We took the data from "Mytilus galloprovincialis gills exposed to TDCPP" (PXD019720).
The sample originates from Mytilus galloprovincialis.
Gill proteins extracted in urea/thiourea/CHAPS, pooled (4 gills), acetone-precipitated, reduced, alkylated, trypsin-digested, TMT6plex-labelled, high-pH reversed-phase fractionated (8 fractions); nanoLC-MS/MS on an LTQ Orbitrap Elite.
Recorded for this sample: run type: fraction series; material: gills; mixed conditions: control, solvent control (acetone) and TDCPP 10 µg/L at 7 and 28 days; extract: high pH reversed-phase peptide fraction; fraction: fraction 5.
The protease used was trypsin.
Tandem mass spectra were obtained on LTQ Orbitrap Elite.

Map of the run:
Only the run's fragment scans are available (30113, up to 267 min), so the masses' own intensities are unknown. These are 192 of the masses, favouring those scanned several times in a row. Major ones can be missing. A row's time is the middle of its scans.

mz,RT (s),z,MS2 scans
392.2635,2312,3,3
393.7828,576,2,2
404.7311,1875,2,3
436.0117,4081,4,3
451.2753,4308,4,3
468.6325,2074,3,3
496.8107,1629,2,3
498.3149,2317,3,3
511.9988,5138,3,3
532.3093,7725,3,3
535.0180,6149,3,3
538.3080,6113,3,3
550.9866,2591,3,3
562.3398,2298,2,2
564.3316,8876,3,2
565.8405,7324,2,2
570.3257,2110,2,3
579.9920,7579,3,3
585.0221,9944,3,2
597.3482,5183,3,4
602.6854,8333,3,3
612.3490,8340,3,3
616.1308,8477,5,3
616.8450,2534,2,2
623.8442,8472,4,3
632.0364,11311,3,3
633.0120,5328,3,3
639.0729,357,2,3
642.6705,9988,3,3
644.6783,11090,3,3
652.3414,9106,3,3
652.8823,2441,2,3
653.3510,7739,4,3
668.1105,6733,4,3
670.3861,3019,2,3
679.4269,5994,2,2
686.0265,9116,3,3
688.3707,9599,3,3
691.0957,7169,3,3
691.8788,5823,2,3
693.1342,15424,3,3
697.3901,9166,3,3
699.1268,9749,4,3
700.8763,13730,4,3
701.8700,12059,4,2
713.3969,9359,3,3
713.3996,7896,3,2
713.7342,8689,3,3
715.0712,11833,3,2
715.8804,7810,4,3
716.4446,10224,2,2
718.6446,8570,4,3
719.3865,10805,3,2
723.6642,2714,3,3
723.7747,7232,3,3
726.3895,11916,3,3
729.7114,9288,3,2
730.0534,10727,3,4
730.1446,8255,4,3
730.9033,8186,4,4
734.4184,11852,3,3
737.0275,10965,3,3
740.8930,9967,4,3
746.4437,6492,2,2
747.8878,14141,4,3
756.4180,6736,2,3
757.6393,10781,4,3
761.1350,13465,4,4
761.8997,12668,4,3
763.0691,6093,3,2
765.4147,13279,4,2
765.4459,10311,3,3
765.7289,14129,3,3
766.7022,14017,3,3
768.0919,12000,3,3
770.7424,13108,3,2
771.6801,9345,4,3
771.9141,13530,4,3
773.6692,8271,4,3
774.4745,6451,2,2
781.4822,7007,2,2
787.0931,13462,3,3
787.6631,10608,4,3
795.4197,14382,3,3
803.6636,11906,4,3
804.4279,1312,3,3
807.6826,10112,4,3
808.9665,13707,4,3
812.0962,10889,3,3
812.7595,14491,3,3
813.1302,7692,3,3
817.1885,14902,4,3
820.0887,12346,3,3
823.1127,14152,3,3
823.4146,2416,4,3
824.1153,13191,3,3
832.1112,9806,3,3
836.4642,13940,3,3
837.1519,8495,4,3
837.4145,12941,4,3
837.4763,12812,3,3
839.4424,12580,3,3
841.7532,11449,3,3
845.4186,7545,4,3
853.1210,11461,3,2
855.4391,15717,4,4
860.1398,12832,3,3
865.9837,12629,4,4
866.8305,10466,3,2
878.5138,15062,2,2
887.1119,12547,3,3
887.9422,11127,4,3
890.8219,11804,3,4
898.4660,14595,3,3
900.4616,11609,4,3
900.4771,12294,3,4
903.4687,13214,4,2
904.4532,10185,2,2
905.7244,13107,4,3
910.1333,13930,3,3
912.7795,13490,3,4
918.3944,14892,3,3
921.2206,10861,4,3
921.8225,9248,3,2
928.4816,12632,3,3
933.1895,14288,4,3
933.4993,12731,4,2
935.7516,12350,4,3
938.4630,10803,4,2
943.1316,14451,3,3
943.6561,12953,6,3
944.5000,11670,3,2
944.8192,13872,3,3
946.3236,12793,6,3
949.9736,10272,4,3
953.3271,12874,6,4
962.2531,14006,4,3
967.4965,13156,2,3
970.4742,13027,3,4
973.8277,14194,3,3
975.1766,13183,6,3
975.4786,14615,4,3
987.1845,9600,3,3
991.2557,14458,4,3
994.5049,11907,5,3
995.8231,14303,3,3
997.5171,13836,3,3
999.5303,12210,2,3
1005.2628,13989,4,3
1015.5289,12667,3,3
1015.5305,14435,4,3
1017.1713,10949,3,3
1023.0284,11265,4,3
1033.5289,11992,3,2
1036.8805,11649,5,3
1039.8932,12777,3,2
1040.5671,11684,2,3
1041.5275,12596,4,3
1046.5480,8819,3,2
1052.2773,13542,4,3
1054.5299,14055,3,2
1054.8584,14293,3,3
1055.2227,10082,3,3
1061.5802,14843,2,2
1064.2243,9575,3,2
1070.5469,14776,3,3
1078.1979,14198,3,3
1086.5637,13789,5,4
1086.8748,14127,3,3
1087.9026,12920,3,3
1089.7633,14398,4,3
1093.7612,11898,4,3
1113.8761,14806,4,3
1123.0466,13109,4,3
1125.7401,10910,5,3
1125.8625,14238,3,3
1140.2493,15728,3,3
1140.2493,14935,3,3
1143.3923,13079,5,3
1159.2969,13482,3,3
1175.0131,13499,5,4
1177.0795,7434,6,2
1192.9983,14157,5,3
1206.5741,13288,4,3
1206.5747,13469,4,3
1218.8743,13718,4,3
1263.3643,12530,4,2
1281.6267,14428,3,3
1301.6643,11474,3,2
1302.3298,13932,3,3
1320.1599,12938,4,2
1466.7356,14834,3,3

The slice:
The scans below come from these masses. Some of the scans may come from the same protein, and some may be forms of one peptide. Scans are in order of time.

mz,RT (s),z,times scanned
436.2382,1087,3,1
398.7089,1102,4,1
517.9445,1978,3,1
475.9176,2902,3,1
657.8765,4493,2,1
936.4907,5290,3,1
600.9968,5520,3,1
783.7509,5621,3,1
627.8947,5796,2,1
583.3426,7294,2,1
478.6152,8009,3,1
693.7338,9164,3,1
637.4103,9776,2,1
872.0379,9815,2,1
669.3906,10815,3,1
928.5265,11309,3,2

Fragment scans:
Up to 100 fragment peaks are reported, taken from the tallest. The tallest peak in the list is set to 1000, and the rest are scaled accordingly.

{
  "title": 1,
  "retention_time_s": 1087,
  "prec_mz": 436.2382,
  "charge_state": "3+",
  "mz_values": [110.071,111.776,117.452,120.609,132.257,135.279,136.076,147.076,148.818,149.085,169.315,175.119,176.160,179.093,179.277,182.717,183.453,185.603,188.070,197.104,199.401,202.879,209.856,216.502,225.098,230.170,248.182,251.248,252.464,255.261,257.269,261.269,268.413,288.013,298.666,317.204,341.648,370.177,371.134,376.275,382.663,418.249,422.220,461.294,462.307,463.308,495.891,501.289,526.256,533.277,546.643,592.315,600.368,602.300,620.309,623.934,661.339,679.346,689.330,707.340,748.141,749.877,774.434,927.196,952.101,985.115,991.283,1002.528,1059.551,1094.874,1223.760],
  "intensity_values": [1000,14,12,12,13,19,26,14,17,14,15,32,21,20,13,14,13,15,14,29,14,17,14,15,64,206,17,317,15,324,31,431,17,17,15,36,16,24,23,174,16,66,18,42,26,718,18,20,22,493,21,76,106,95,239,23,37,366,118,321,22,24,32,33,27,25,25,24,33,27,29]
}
What each peak is: imm H (110.071) | int SH-CO (197.104) | int SH (225.098) | tag ion (230.170) | b1 (317.204) | y1 (376.275) | b2 (418.249) | y2 (463.308) | b3 (533.277) | a4 (592.315) | y3 (600.368) | b4-H2O (602.300) | b4 (620.309) | a5 (679.346) | b5-H2O (689.330) | b5 (707.340) | y5 (774.434)
Proposed peptide: (+229.16)-STDSSHSK(+229.16)
Conf.: 0.99

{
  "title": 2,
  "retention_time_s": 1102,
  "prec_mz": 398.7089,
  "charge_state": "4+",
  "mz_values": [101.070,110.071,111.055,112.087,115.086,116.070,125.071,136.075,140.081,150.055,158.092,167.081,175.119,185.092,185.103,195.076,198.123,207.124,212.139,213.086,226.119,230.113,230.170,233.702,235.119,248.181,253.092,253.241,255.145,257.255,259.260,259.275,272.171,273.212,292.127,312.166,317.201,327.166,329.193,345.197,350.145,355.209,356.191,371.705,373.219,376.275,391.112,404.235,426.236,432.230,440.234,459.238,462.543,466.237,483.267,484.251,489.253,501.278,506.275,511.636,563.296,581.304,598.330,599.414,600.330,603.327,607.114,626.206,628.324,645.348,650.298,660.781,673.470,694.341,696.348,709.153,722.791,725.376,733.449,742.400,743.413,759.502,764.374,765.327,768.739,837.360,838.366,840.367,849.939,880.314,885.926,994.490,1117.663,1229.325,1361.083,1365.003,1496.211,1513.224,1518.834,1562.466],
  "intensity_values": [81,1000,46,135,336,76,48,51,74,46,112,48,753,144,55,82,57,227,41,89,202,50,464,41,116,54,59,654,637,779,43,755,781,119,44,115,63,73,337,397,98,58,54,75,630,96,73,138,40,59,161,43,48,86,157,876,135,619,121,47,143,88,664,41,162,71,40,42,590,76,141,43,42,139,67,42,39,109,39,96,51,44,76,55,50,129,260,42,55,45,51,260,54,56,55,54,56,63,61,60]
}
What each peak is: imm Q (101.070) | imm H (110.071) | imm R-NH3 (112.087) | y1-NH3 (158.092) | y1 (175.119) | int DP-CO (185.092) | int PQ-CO (198.123) | int PH-CO (207.124) | int DP (213.086) | int PQ (226.119) | int QT (230.113) | tag ion (230.170) | int PH (235.119) | int HD (253.092) | y2-NH3 (255.145) | y2 (272.171) | a1 (317.201) | int PQT (327.166) | b1 (345.197) | int PHD (350.145) | y3-H2O (355.209) | y3-NH3 (356.191) | b5++ (371.705) | y3 (373.219) | a2 (404.235) | b2 (432.230) | b6++ (440.234) | y4-H2O (483.267) | y4-NH3 (484.251) | b3 (489.253) | y4 (501.278) | y5-NH3 (581.304) | y5 (598.330) | b4-NH3 (628.324) | b4 (645.348) | b5-NH3 (725.376) | b5 (742.400) | b7 (994.490)
Proposed peptide: (+229.16)-DSGRPHDPQTPR
Conf.: 0.99

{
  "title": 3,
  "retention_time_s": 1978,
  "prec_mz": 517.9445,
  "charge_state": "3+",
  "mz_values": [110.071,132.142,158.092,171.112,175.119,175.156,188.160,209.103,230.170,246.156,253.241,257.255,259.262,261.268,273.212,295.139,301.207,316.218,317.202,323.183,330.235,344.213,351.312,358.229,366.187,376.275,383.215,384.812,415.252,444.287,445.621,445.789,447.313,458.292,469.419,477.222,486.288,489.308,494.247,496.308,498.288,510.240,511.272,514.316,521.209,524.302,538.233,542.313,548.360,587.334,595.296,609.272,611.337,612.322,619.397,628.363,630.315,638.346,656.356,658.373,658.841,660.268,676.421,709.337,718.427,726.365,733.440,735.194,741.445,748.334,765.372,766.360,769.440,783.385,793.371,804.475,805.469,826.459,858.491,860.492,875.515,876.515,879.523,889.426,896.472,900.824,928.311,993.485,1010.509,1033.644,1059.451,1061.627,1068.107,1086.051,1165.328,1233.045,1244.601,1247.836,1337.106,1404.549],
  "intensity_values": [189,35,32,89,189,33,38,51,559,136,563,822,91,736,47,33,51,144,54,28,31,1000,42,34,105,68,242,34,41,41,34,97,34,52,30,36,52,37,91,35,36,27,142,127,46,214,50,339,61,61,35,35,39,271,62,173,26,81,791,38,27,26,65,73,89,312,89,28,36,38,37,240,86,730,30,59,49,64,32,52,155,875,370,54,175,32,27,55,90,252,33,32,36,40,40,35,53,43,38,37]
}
What each peak is: imm H (110.071) | y1-NH3 (158.092) | int LG (171.112) | y1 (175.119) | int HA (209.103) | tag ion (230.170) | y2 (246.156) | a1 (316.218) | b1 (344.213) | y3-NH3 (366.187) | y3 (383.215) | y4-NH3 (494.247) | y4 (511.272) | a3 (514.316) | b3-H2O (524.302) | b3 (542.313) | y5-NH3 (595.296) | y5 (612.322) | a4 (628.363) | b4-H2O (638.346) | b4 (656.356) | y6-NH3 (709.337) | y6 (726.365) | a5 (741.445) | y7-H2O (765.372) | y7-NH3 (766.360) | b5 (769.440) | y7 (783.385) | b6 (826.459) | y8 (896.472) | y9-NH3 (993.485) | y9 (1010.509)
Proposed peptide: (+229.16)-NPTNLGNTQHAR
Conf.: 0.99

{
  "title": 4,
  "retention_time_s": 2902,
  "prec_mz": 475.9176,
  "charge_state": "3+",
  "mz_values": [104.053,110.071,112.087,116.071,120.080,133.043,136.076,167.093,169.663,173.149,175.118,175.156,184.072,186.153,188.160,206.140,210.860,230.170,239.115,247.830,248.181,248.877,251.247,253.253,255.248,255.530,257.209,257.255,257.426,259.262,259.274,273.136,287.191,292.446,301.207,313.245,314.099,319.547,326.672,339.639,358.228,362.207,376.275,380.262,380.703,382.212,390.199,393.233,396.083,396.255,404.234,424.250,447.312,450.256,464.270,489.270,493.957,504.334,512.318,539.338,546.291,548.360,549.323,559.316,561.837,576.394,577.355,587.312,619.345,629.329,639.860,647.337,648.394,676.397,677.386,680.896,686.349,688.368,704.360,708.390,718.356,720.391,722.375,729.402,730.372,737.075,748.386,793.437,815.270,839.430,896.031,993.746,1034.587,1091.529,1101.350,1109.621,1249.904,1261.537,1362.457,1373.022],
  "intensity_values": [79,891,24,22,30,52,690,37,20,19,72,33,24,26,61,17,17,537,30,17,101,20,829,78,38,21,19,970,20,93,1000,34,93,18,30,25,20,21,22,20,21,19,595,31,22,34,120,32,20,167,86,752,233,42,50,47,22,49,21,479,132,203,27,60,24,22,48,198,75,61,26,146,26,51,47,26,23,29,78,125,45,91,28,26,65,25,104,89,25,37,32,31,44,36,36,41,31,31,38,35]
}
What each peak is: imm M (104.053) | imm H (110.071) | imm C(cam) (133.043) | imm Y (136.076) | tag ion (230.170) | b1 (287.191) | y1 (376.275) | a2 (396.255) | b2 (424.250) | y2 (447.312) | y3 (548.360) | a3 (559.316) | b3 (587.312) | y4 (708.390) | b4 (718.356) | y5 (839.430)
Proposed peptide: (+229.16)-GHYMC(+57.02)TAK(+229.16)
Conf.: 0.99

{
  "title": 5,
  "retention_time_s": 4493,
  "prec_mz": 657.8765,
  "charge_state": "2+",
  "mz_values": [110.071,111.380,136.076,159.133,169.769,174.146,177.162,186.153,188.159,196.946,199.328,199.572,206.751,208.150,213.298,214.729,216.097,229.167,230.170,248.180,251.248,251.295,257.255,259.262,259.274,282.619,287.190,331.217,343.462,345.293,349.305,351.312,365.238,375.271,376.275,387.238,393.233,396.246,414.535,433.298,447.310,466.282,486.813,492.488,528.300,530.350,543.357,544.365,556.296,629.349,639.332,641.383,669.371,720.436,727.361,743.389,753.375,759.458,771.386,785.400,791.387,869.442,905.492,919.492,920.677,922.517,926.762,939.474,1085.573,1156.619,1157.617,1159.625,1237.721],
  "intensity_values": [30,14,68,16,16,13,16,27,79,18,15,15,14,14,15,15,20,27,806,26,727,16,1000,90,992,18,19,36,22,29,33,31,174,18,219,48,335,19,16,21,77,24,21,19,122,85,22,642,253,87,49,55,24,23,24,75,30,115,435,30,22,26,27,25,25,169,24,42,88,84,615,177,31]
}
What each peak is: imm Y (136.076) | tag ion (230.170) | a1 (365.238) | y1 (376.275) | b1 (393.233) | y2 (447.310) | a2 (528.300) | y3 (544.365) | b2 (556.296) | a3 (629.349) | b3-H2O (639.332) | y4-NH3 (641.383) | a4 (743.389) | b4-H2O (753.375) | y5 (759.458) | b4 (771.386) | y6-NH3 (905.492) | y6 (922.517) | b6 (939.474)
Proposed peptide: (+229.16)-YYTNPAK(+229.16)
Conf.: 0.98

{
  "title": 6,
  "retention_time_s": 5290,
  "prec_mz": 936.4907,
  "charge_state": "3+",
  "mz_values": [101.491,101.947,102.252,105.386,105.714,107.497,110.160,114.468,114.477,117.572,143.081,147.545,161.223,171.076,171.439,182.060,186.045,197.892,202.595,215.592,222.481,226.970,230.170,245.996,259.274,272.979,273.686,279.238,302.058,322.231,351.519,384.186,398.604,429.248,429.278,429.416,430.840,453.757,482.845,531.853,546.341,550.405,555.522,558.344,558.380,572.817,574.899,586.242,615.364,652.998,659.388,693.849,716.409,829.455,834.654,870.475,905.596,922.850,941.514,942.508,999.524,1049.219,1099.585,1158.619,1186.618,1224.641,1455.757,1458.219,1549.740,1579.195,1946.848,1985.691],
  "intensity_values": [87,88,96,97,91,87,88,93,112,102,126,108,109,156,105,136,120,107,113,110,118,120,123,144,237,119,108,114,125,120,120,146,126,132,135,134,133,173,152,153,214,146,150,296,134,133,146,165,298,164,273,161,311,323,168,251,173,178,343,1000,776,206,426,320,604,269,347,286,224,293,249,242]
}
What each peak is: int P(+15.99)G-CO (143.081) | int P(+15.99)G (171.076) | tag ion (230.170) | int QGPT (384.186) | y3 (546.341) | b3 (558.344) | b4 (615.364) | y4 (659.388) | y5 (716.409) | y6 (829.455) | b7 (870.475) | b8 (941.514) | y7 (942.508) | y8 (999.524) | b10 (1099.585) | a11 (1158.619) | b11 (1186.618) | y11 (1224.641) | b14 (1455.757)
Proposed peptide: (+229.16)-SIQGPTGATGSP(+15.99)GVQGPAGP(+15.99)P(+15.99)GP(+15.99)P(+15.99)GK(+229.16)
Conf.: 0.70

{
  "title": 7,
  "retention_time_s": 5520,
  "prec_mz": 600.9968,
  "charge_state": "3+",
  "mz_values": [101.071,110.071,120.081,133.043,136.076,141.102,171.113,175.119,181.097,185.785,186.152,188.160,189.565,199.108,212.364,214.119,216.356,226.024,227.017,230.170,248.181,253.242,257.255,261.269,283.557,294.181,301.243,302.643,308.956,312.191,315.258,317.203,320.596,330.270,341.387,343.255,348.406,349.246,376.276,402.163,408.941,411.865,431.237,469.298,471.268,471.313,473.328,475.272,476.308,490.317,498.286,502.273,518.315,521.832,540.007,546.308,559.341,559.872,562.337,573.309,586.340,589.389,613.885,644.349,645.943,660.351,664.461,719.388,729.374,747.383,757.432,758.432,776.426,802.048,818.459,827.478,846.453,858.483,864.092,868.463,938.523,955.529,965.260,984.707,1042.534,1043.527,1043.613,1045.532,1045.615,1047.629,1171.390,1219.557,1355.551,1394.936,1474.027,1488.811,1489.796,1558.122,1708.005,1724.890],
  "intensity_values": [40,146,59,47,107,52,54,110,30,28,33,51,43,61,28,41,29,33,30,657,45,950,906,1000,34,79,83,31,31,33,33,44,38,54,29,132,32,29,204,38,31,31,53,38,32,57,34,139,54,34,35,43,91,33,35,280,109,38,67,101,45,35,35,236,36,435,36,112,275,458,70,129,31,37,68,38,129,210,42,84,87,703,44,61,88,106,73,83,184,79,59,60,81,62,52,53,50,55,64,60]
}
What each peak is: imm Q (101.071) | y1 (175.119) | int AAA (214.119) | tag ion (230.170) | int PTI-H2O (294.181) | int PTI (312.191) | b1 (317.203) | y4 (431.237) | b3 (475.272) | y5 (502.273) | a4 (518.315) | b4 (546.308) | y6 (573.309) | y7 (644.349) | b5 (660.351) | a6 (719.388) | b6-H2O (729.374) | b6 (747.383) | y8 (757.432) | a7 (818.459) | b7 (846.453) | y9 (858.483) | y10 (955.529)
Proposed peptide: (+229.16)-STGANSVPTIAAAAGQR
Conf.: 0.99

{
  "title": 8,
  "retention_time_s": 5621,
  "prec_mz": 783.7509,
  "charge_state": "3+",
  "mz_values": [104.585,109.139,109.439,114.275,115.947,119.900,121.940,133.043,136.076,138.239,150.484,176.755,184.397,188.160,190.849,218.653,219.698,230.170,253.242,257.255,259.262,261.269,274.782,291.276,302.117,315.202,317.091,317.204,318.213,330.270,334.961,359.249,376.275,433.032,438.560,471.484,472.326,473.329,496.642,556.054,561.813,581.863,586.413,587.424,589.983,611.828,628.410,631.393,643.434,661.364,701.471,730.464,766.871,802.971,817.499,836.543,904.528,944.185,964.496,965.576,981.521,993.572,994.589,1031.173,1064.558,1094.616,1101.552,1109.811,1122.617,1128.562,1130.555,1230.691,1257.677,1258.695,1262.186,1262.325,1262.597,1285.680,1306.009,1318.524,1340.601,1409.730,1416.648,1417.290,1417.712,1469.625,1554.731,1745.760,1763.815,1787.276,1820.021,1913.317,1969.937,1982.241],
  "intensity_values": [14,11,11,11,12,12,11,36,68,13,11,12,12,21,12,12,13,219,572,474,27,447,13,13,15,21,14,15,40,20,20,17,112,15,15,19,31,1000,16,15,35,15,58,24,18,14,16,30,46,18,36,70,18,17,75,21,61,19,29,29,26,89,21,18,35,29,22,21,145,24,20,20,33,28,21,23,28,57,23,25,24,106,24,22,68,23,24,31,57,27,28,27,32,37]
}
What each peak is: imm C(cam) (133.043) | imm Y (136.076) | tag ion (230.170) | y1-NH3 (359.249) | y1 (376.275) | y2 (473.329) | b5++ (561.813) | y3 (586.413) | b1 (587.424) | y4 (643.434) | b2 (701.471) | y5 (730.464) | b8++ (766.871) | y6 (817.499) | a3 (836.543) | y7 (904.528) | a4 (965.576) | b4 (993.572) | y8 (1064.558) | a5 (1094.616) | b5 (1122.617) | b6 (1285.680) | y13-NH3 (1745.760) | b11 (1763.815)
Proposed peptide: (+229.16)-K(+229.16)NYEEYC(+57.02)SSSGIPK(+229.16)
Conf.: 0.99

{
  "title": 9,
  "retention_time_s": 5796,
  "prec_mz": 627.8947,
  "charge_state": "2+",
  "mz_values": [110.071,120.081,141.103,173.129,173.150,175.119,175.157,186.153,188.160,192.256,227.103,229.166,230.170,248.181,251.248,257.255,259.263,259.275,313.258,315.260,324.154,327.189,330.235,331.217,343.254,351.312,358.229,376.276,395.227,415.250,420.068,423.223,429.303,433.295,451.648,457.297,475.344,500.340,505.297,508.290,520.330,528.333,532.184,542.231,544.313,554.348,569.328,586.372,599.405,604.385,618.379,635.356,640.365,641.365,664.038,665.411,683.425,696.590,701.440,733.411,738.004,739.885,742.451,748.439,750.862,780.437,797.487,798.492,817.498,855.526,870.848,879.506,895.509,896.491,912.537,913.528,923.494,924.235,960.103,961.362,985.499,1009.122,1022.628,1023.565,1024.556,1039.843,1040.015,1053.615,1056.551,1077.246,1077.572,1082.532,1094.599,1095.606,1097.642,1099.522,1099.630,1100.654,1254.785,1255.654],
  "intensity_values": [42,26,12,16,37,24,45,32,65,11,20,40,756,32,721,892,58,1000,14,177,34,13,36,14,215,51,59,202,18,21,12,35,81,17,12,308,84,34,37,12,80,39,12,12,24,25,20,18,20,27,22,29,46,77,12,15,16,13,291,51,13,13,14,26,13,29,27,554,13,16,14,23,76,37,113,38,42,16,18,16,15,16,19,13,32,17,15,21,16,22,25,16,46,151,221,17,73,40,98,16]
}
What each peak is: tag ion (230.170) | a1 (315.260) | int PPE (324.154) | b1 (343.254) | y1 (376.276) | int PPEV (423.223) | a2 (429.303) | b2 (457.297) | y2 (475.344) | b3 (554.348) | y3-H2O (586.372) | y3 (604.385) | y4-H2O (683.425) | y4 (701.440) | y5 (798.492) | b6 (879.506) | y6-NH3 (895.509) | y6 (912.537) | precursor (1254.785)
Proposed peptide: (+229.16)-LNPPEVK(+229.16)
Conf.: 0.90
Likely also present: (+229.16)-QFLDSGK(+229.16) [z=2] - y2 (433.295) | b2 (505.297) | y3 (520.330) | b3 (618.379) | y4 (635.356) | b4 (733.411) | y5 (748.439)

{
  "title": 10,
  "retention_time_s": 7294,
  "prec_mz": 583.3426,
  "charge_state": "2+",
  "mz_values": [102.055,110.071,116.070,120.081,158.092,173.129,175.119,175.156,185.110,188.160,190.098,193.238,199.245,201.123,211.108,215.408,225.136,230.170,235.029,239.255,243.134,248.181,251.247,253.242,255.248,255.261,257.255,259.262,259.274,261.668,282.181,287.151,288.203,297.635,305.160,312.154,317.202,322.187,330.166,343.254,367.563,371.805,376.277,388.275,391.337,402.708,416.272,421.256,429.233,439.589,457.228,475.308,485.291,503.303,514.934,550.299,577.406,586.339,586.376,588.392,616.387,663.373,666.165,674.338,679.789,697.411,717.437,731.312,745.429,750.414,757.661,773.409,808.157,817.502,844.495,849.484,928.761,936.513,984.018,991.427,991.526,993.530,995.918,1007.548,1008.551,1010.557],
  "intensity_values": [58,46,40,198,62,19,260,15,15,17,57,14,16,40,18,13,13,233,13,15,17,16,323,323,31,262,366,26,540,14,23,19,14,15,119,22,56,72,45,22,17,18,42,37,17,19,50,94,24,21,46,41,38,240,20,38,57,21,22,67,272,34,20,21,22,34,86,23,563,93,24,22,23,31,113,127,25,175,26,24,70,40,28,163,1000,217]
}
What each peak is: imm E (102.055) | imm F (120.081) | y1-NH3 (158.092) | y1 (175.119) | tag ion (230.170) | y2-NH3 (305.160) | int SIE-H2O (312.154) | b1 (317.202) | y2 (322.187) | int SIE (330.166) | a2 (388.275) | b2 (416.272) | y3 (421.256) | int VSIE (429.233) | a3 (475.308) | b3-H2O (485.291) | b3 (503.303) | y4 (550.299) | a4 (588.392) | b4 (616.387) | a5 (717.437) | b5 (745.429) | y6 (750.414) | b6 (844.495) | y7 (849.484)
Proposed peptide: (+229.16)-SVSIEVFR
Conf.: 0.99

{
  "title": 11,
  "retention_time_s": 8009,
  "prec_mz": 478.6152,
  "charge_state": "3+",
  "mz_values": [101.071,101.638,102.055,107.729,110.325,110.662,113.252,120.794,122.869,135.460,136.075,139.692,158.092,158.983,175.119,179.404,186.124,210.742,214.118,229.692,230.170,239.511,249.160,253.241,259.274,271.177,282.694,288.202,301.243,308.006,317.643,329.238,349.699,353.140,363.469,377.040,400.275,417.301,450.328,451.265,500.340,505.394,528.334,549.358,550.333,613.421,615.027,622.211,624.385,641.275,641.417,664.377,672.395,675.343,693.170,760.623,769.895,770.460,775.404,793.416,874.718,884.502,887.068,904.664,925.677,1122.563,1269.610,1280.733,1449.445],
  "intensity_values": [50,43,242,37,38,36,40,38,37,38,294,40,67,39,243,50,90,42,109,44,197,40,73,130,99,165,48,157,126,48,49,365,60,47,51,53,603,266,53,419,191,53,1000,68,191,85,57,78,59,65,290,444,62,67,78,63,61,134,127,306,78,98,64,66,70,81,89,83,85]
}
What each peak is: imm Q (101.071) | imm E (102.055) | imm Y (136.075) | y1-NH3 (158.092) | y1 (175.119) | int NV-CO (186.124) | int NV (214.118) | tag ion (230.170) | y2-NH3 (271.177) | y2 (288.202) | a1 (301.243) | b1 (329.238) | b2 (400.275) | y3 (451.265) | a3 (500.340) | b3 (528.334) | y4 (550.333) | a4 (613.421) | b4-NH3 (624.385) | b4 (641.417) | y5 (664.377) | b5 (770.460) | y6-H2O (775.404) | y6 (793.416) | b6 (884.502)
Proposed peptide: (+229.16)-VAQLENVYLR
Conf.: 0.99

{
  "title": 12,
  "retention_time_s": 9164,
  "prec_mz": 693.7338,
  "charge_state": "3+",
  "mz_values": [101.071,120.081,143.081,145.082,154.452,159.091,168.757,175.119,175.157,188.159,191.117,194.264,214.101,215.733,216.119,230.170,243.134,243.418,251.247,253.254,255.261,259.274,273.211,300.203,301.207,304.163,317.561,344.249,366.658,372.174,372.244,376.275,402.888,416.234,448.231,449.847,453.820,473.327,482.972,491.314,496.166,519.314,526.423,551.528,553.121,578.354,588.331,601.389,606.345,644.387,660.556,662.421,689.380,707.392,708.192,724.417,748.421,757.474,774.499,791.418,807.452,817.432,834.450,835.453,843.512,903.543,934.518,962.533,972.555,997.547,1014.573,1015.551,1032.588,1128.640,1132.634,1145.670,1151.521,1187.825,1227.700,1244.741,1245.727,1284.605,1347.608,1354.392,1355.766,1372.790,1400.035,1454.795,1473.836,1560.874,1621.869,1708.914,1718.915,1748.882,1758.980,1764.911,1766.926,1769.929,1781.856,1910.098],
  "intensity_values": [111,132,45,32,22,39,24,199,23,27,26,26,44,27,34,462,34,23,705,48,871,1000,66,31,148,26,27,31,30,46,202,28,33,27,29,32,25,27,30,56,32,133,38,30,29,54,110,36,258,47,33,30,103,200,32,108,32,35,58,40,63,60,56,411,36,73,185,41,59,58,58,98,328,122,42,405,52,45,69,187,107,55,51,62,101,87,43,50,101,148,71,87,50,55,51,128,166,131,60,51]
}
What each peak is: imm Q (101.071) | imm F (120.081) | y1 (175.119) | tag ion (230.170) | int LE (243.134) | a1 (273.211) | b1 (301.207) | y2 (304.163) | a2 (344.249) | int LEE (372.174) | b2 (372.244) | a3 (491.314) | b3 (519.314) | b4-H2O (588.331) | b4 (606.345) | y3-NH3 (644.387) | b5-H2O (689.380) | b5 (707.392) | y4-NH3 (757.474) | y4 (774.499) | a6 (807.452) | b6-H2O (817.432) | b6 (835.453) | y5 (903.543) | b7 (934.518) | y6-H2O (1014.573) | y6-NH3 (1015.551) | y6 (1032.588) | y7-NH3 (1128.640) | y7 (1145.670) | y8 (1244.741) | y9-NH3 (1355.766) | y9 (1372.790) | y10 (1473.836) | y11 (1560.874)
Proposed peptide: (+229.16)-AAFSTQVLEELK(+229.16)ER
Conf.: 0.99

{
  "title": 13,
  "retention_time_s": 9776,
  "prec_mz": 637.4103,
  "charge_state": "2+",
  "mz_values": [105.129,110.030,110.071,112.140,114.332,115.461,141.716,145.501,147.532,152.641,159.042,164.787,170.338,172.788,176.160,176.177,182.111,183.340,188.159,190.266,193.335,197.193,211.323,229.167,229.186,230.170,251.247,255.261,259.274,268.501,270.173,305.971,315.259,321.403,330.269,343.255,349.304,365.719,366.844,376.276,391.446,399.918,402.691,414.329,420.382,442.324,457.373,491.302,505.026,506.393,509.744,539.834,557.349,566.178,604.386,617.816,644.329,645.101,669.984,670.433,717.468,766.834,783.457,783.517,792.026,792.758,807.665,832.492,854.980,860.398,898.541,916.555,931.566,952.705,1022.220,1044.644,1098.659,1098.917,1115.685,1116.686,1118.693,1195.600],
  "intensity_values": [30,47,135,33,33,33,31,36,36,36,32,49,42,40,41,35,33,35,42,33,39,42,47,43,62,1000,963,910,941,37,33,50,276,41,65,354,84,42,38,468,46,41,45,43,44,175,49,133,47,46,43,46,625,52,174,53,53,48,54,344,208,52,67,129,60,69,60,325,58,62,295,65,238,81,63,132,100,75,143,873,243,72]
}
What each peak is: tag ion (230.170) | a1 (315.259) | b1 (343.255) | y1 (376.276) | a2 (414.329) | b2 (442.324) | y2 (491.302) | b3 (557.349) | y3 (604.386) | b4 (670.433) | y4 (717.468) | b5 (783.517) | y5 (832.492) | b6 (898.541) | y6 (931.566)
Proposed peptide: (+229.16)-LVDLLDK(+229.16)
Conf.: 0.98

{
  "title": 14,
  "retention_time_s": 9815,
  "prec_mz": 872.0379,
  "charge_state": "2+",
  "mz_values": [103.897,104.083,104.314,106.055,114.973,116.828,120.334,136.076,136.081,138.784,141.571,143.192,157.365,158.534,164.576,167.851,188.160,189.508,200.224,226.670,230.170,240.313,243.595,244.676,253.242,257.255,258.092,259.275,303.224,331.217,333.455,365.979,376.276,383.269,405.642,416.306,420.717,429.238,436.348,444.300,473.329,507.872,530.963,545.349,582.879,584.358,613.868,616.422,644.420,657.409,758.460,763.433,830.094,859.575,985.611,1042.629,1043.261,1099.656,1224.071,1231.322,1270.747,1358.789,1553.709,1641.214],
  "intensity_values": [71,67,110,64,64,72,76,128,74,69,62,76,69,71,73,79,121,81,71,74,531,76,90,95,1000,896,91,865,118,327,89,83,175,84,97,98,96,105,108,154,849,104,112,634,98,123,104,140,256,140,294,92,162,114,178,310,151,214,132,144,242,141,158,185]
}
What each peak is: tag ion (230.170) | a1 (303.224) | b1 (331.217) | y1 (376.276) | a2 (416.306) | int TVLD (429.238) | b2 (444.300) | y2 (473.329) | b3 (545.349) | y3-H2O (584.358) | a4 (616.422) | b4 (644.420) | y5 (758.460) | b7 (985.611) | b8 (1042.629) | y8 (1099.656) | b10 (1270.747)
Proposed peptide: (+229.16)-TITVLDIGVEPK(+229.16)
Conf.: 0.99

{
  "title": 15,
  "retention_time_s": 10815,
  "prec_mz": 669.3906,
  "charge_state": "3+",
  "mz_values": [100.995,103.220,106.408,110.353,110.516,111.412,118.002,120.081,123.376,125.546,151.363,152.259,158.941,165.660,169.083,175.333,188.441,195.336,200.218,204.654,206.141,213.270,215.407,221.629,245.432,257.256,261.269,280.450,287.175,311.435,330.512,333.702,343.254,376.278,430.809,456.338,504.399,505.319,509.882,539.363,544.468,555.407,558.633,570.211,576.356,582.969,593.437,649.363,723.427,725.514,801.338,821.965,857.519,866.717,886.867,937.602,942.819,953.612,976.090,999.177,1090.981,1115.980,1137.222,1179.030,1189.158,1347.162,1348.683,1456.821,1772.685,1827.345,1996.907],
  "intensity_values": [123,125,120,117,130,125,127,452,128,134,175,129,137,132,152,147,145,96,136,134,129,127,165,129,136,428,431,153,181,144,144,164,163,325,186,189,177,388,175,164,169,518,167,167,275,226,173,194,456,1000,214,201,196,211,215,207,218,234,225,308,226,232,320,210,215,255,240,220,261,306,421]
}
What each peak is: imm F (120.081) | b1 (343.254) | y1 (376.278) | b2 (456.338) | y2 (505.319) | b3 (555.407) | y3 (576.356) | y4 (723.427) | b5 (725.514)
Proposed peptide: (+229.16)-IIVIGIDNSEFAEK(+229.16)
Conf.: 0.99

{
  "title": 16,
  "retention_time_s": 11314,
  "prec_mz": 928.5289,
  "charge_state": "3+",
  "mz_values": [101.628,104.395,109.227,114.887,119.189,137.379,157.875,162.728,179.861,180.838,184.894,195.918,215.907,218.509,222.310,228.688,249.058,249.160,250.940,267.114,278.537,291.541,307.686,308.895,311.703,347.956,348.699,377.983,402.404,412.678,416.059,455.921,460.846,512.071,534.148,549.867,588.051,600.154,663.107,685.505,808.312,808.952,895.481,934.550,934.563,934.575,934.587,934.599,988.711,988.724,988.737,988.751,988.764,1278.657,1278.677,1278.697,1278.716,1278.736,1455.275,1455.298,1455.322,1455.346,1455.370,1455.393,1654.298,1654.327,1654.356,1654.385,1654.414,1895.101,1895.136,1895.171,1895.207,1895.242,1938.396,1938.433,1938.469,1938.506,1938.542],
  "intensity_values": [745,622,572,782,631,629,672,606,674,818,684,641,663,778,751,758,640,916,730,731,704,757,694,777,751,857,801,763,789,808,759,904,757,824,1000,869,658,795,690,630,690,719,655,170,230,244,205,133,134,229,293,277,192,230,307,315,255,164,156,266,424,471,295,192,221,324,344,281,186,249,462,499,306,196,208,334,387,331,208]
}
What each peak is: none
Proposed peptide: unassigned

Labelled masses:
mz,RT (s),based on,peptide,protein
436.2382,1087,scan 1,(+229.16)-STDSSHSK(+229.16),La-related protein 1 (A0A8B6HTX5)
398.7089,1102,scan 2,(+229.16)-DSGRPHDPQTPR,La-related protein 1 (A0A8B6HTX5)
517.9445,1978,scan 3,(+229.16)-NPTNLGNTQHAR,Uncharacterized protein (A0A8B6GGX9)
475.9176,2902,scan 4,(+229.16)-GHYMC(+57.02)TAK(+229.16),Ig-like domain-containing protein (A0A8B6GQQ8)
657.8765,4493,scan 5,(+229.16)-YYTNPAK(+229.16),"Collagen, type XVIII, alpha (A0A8B6F802)"
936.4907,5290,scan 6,(+229.16)-SIQGPTGATGSP(+15.99)GVQGPAGP(+15.99)P(+15.99)GP(+15.99)P(+15.99)GK(+229.16) (uncertain),"Collagen, type XVIII, alpha (A0A8B6F802), if the peptide is right"
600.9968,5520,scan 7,(+229.16)-STGANSVPTIAAAAGQR,TOM1-like protein 2 (A0A8B6GRI0)
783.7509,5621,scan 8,(+229.16)-K(+229.16)NYEEYC(+57.02)SSSGIPK(+229.16),a variant or close relative of Sushi domain-containing protein (A0A8B6FV33)
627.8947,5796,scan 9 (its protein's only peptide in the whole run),(+229.16)-LNPPEVK(+229.16),Proteasome subunit alpha type-2 (A0A8B6EMV2) (rests on one peptide)
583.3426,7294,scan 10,(+229.16)-SVSIEVFR,Ig-like domain-containing protein (A0A8B6GQQ8)
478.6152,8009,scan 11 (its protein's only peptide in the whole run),(+229.16)-VAQLENVYLR,Small nuclear ribonucleoprotein Sm D3 (A0A8B6HEZ7) (rests on one peptide)
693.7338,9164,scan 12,(+229.16)-AAFSTQVLEELK(+229.16)ER,Uncharacterized protein (A0A8B6GGX9)
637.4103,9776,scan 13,(+229.16)-LVDLLDK(+229.16),TOM1-like protein 2 (A0A8B6GRI0)
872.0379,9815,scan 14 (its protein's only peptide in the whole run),(+229.16)-TITVLDIGVEPK(+229.16),Transglutaminase 1 (A0A8B6EMR0) (rests on one peptide)
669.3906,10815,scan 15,(+229.16)-IIVIGIDNSEFAEK(+229.16),UspA domain-containing protein (A0A8B6H5R0)
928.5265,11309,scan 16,unlabelled,-

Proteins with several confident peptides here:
- Scans 1 and 2: 2 peptides of La-related protein 1 (MGAL_10B072691, A0A8B6HTX5). These scans cover residues 289-300 and 614-621 of its 870 residues.
- Scans 3 and 12: 2 peptides of Uncharacterized protein (MGAL_10B072946, A0A8B6GGX9). These scans cover residues 644-669 of its 740 residues.
- Scans 4 and 10: 2 peptides of Ig-like domain-containing protein (MGAL_10B014430, A0A8B6GQQ8). These scans cover residues 59-66 and 144-151 of its 226 residues.
- Scans 7 and 13: 2 peptides of TOM1-like protein 2 (MGAL_10B092367A, A0A8B6GRI0). These scans cover residues 166-172 and 389-405 of its 425 residues.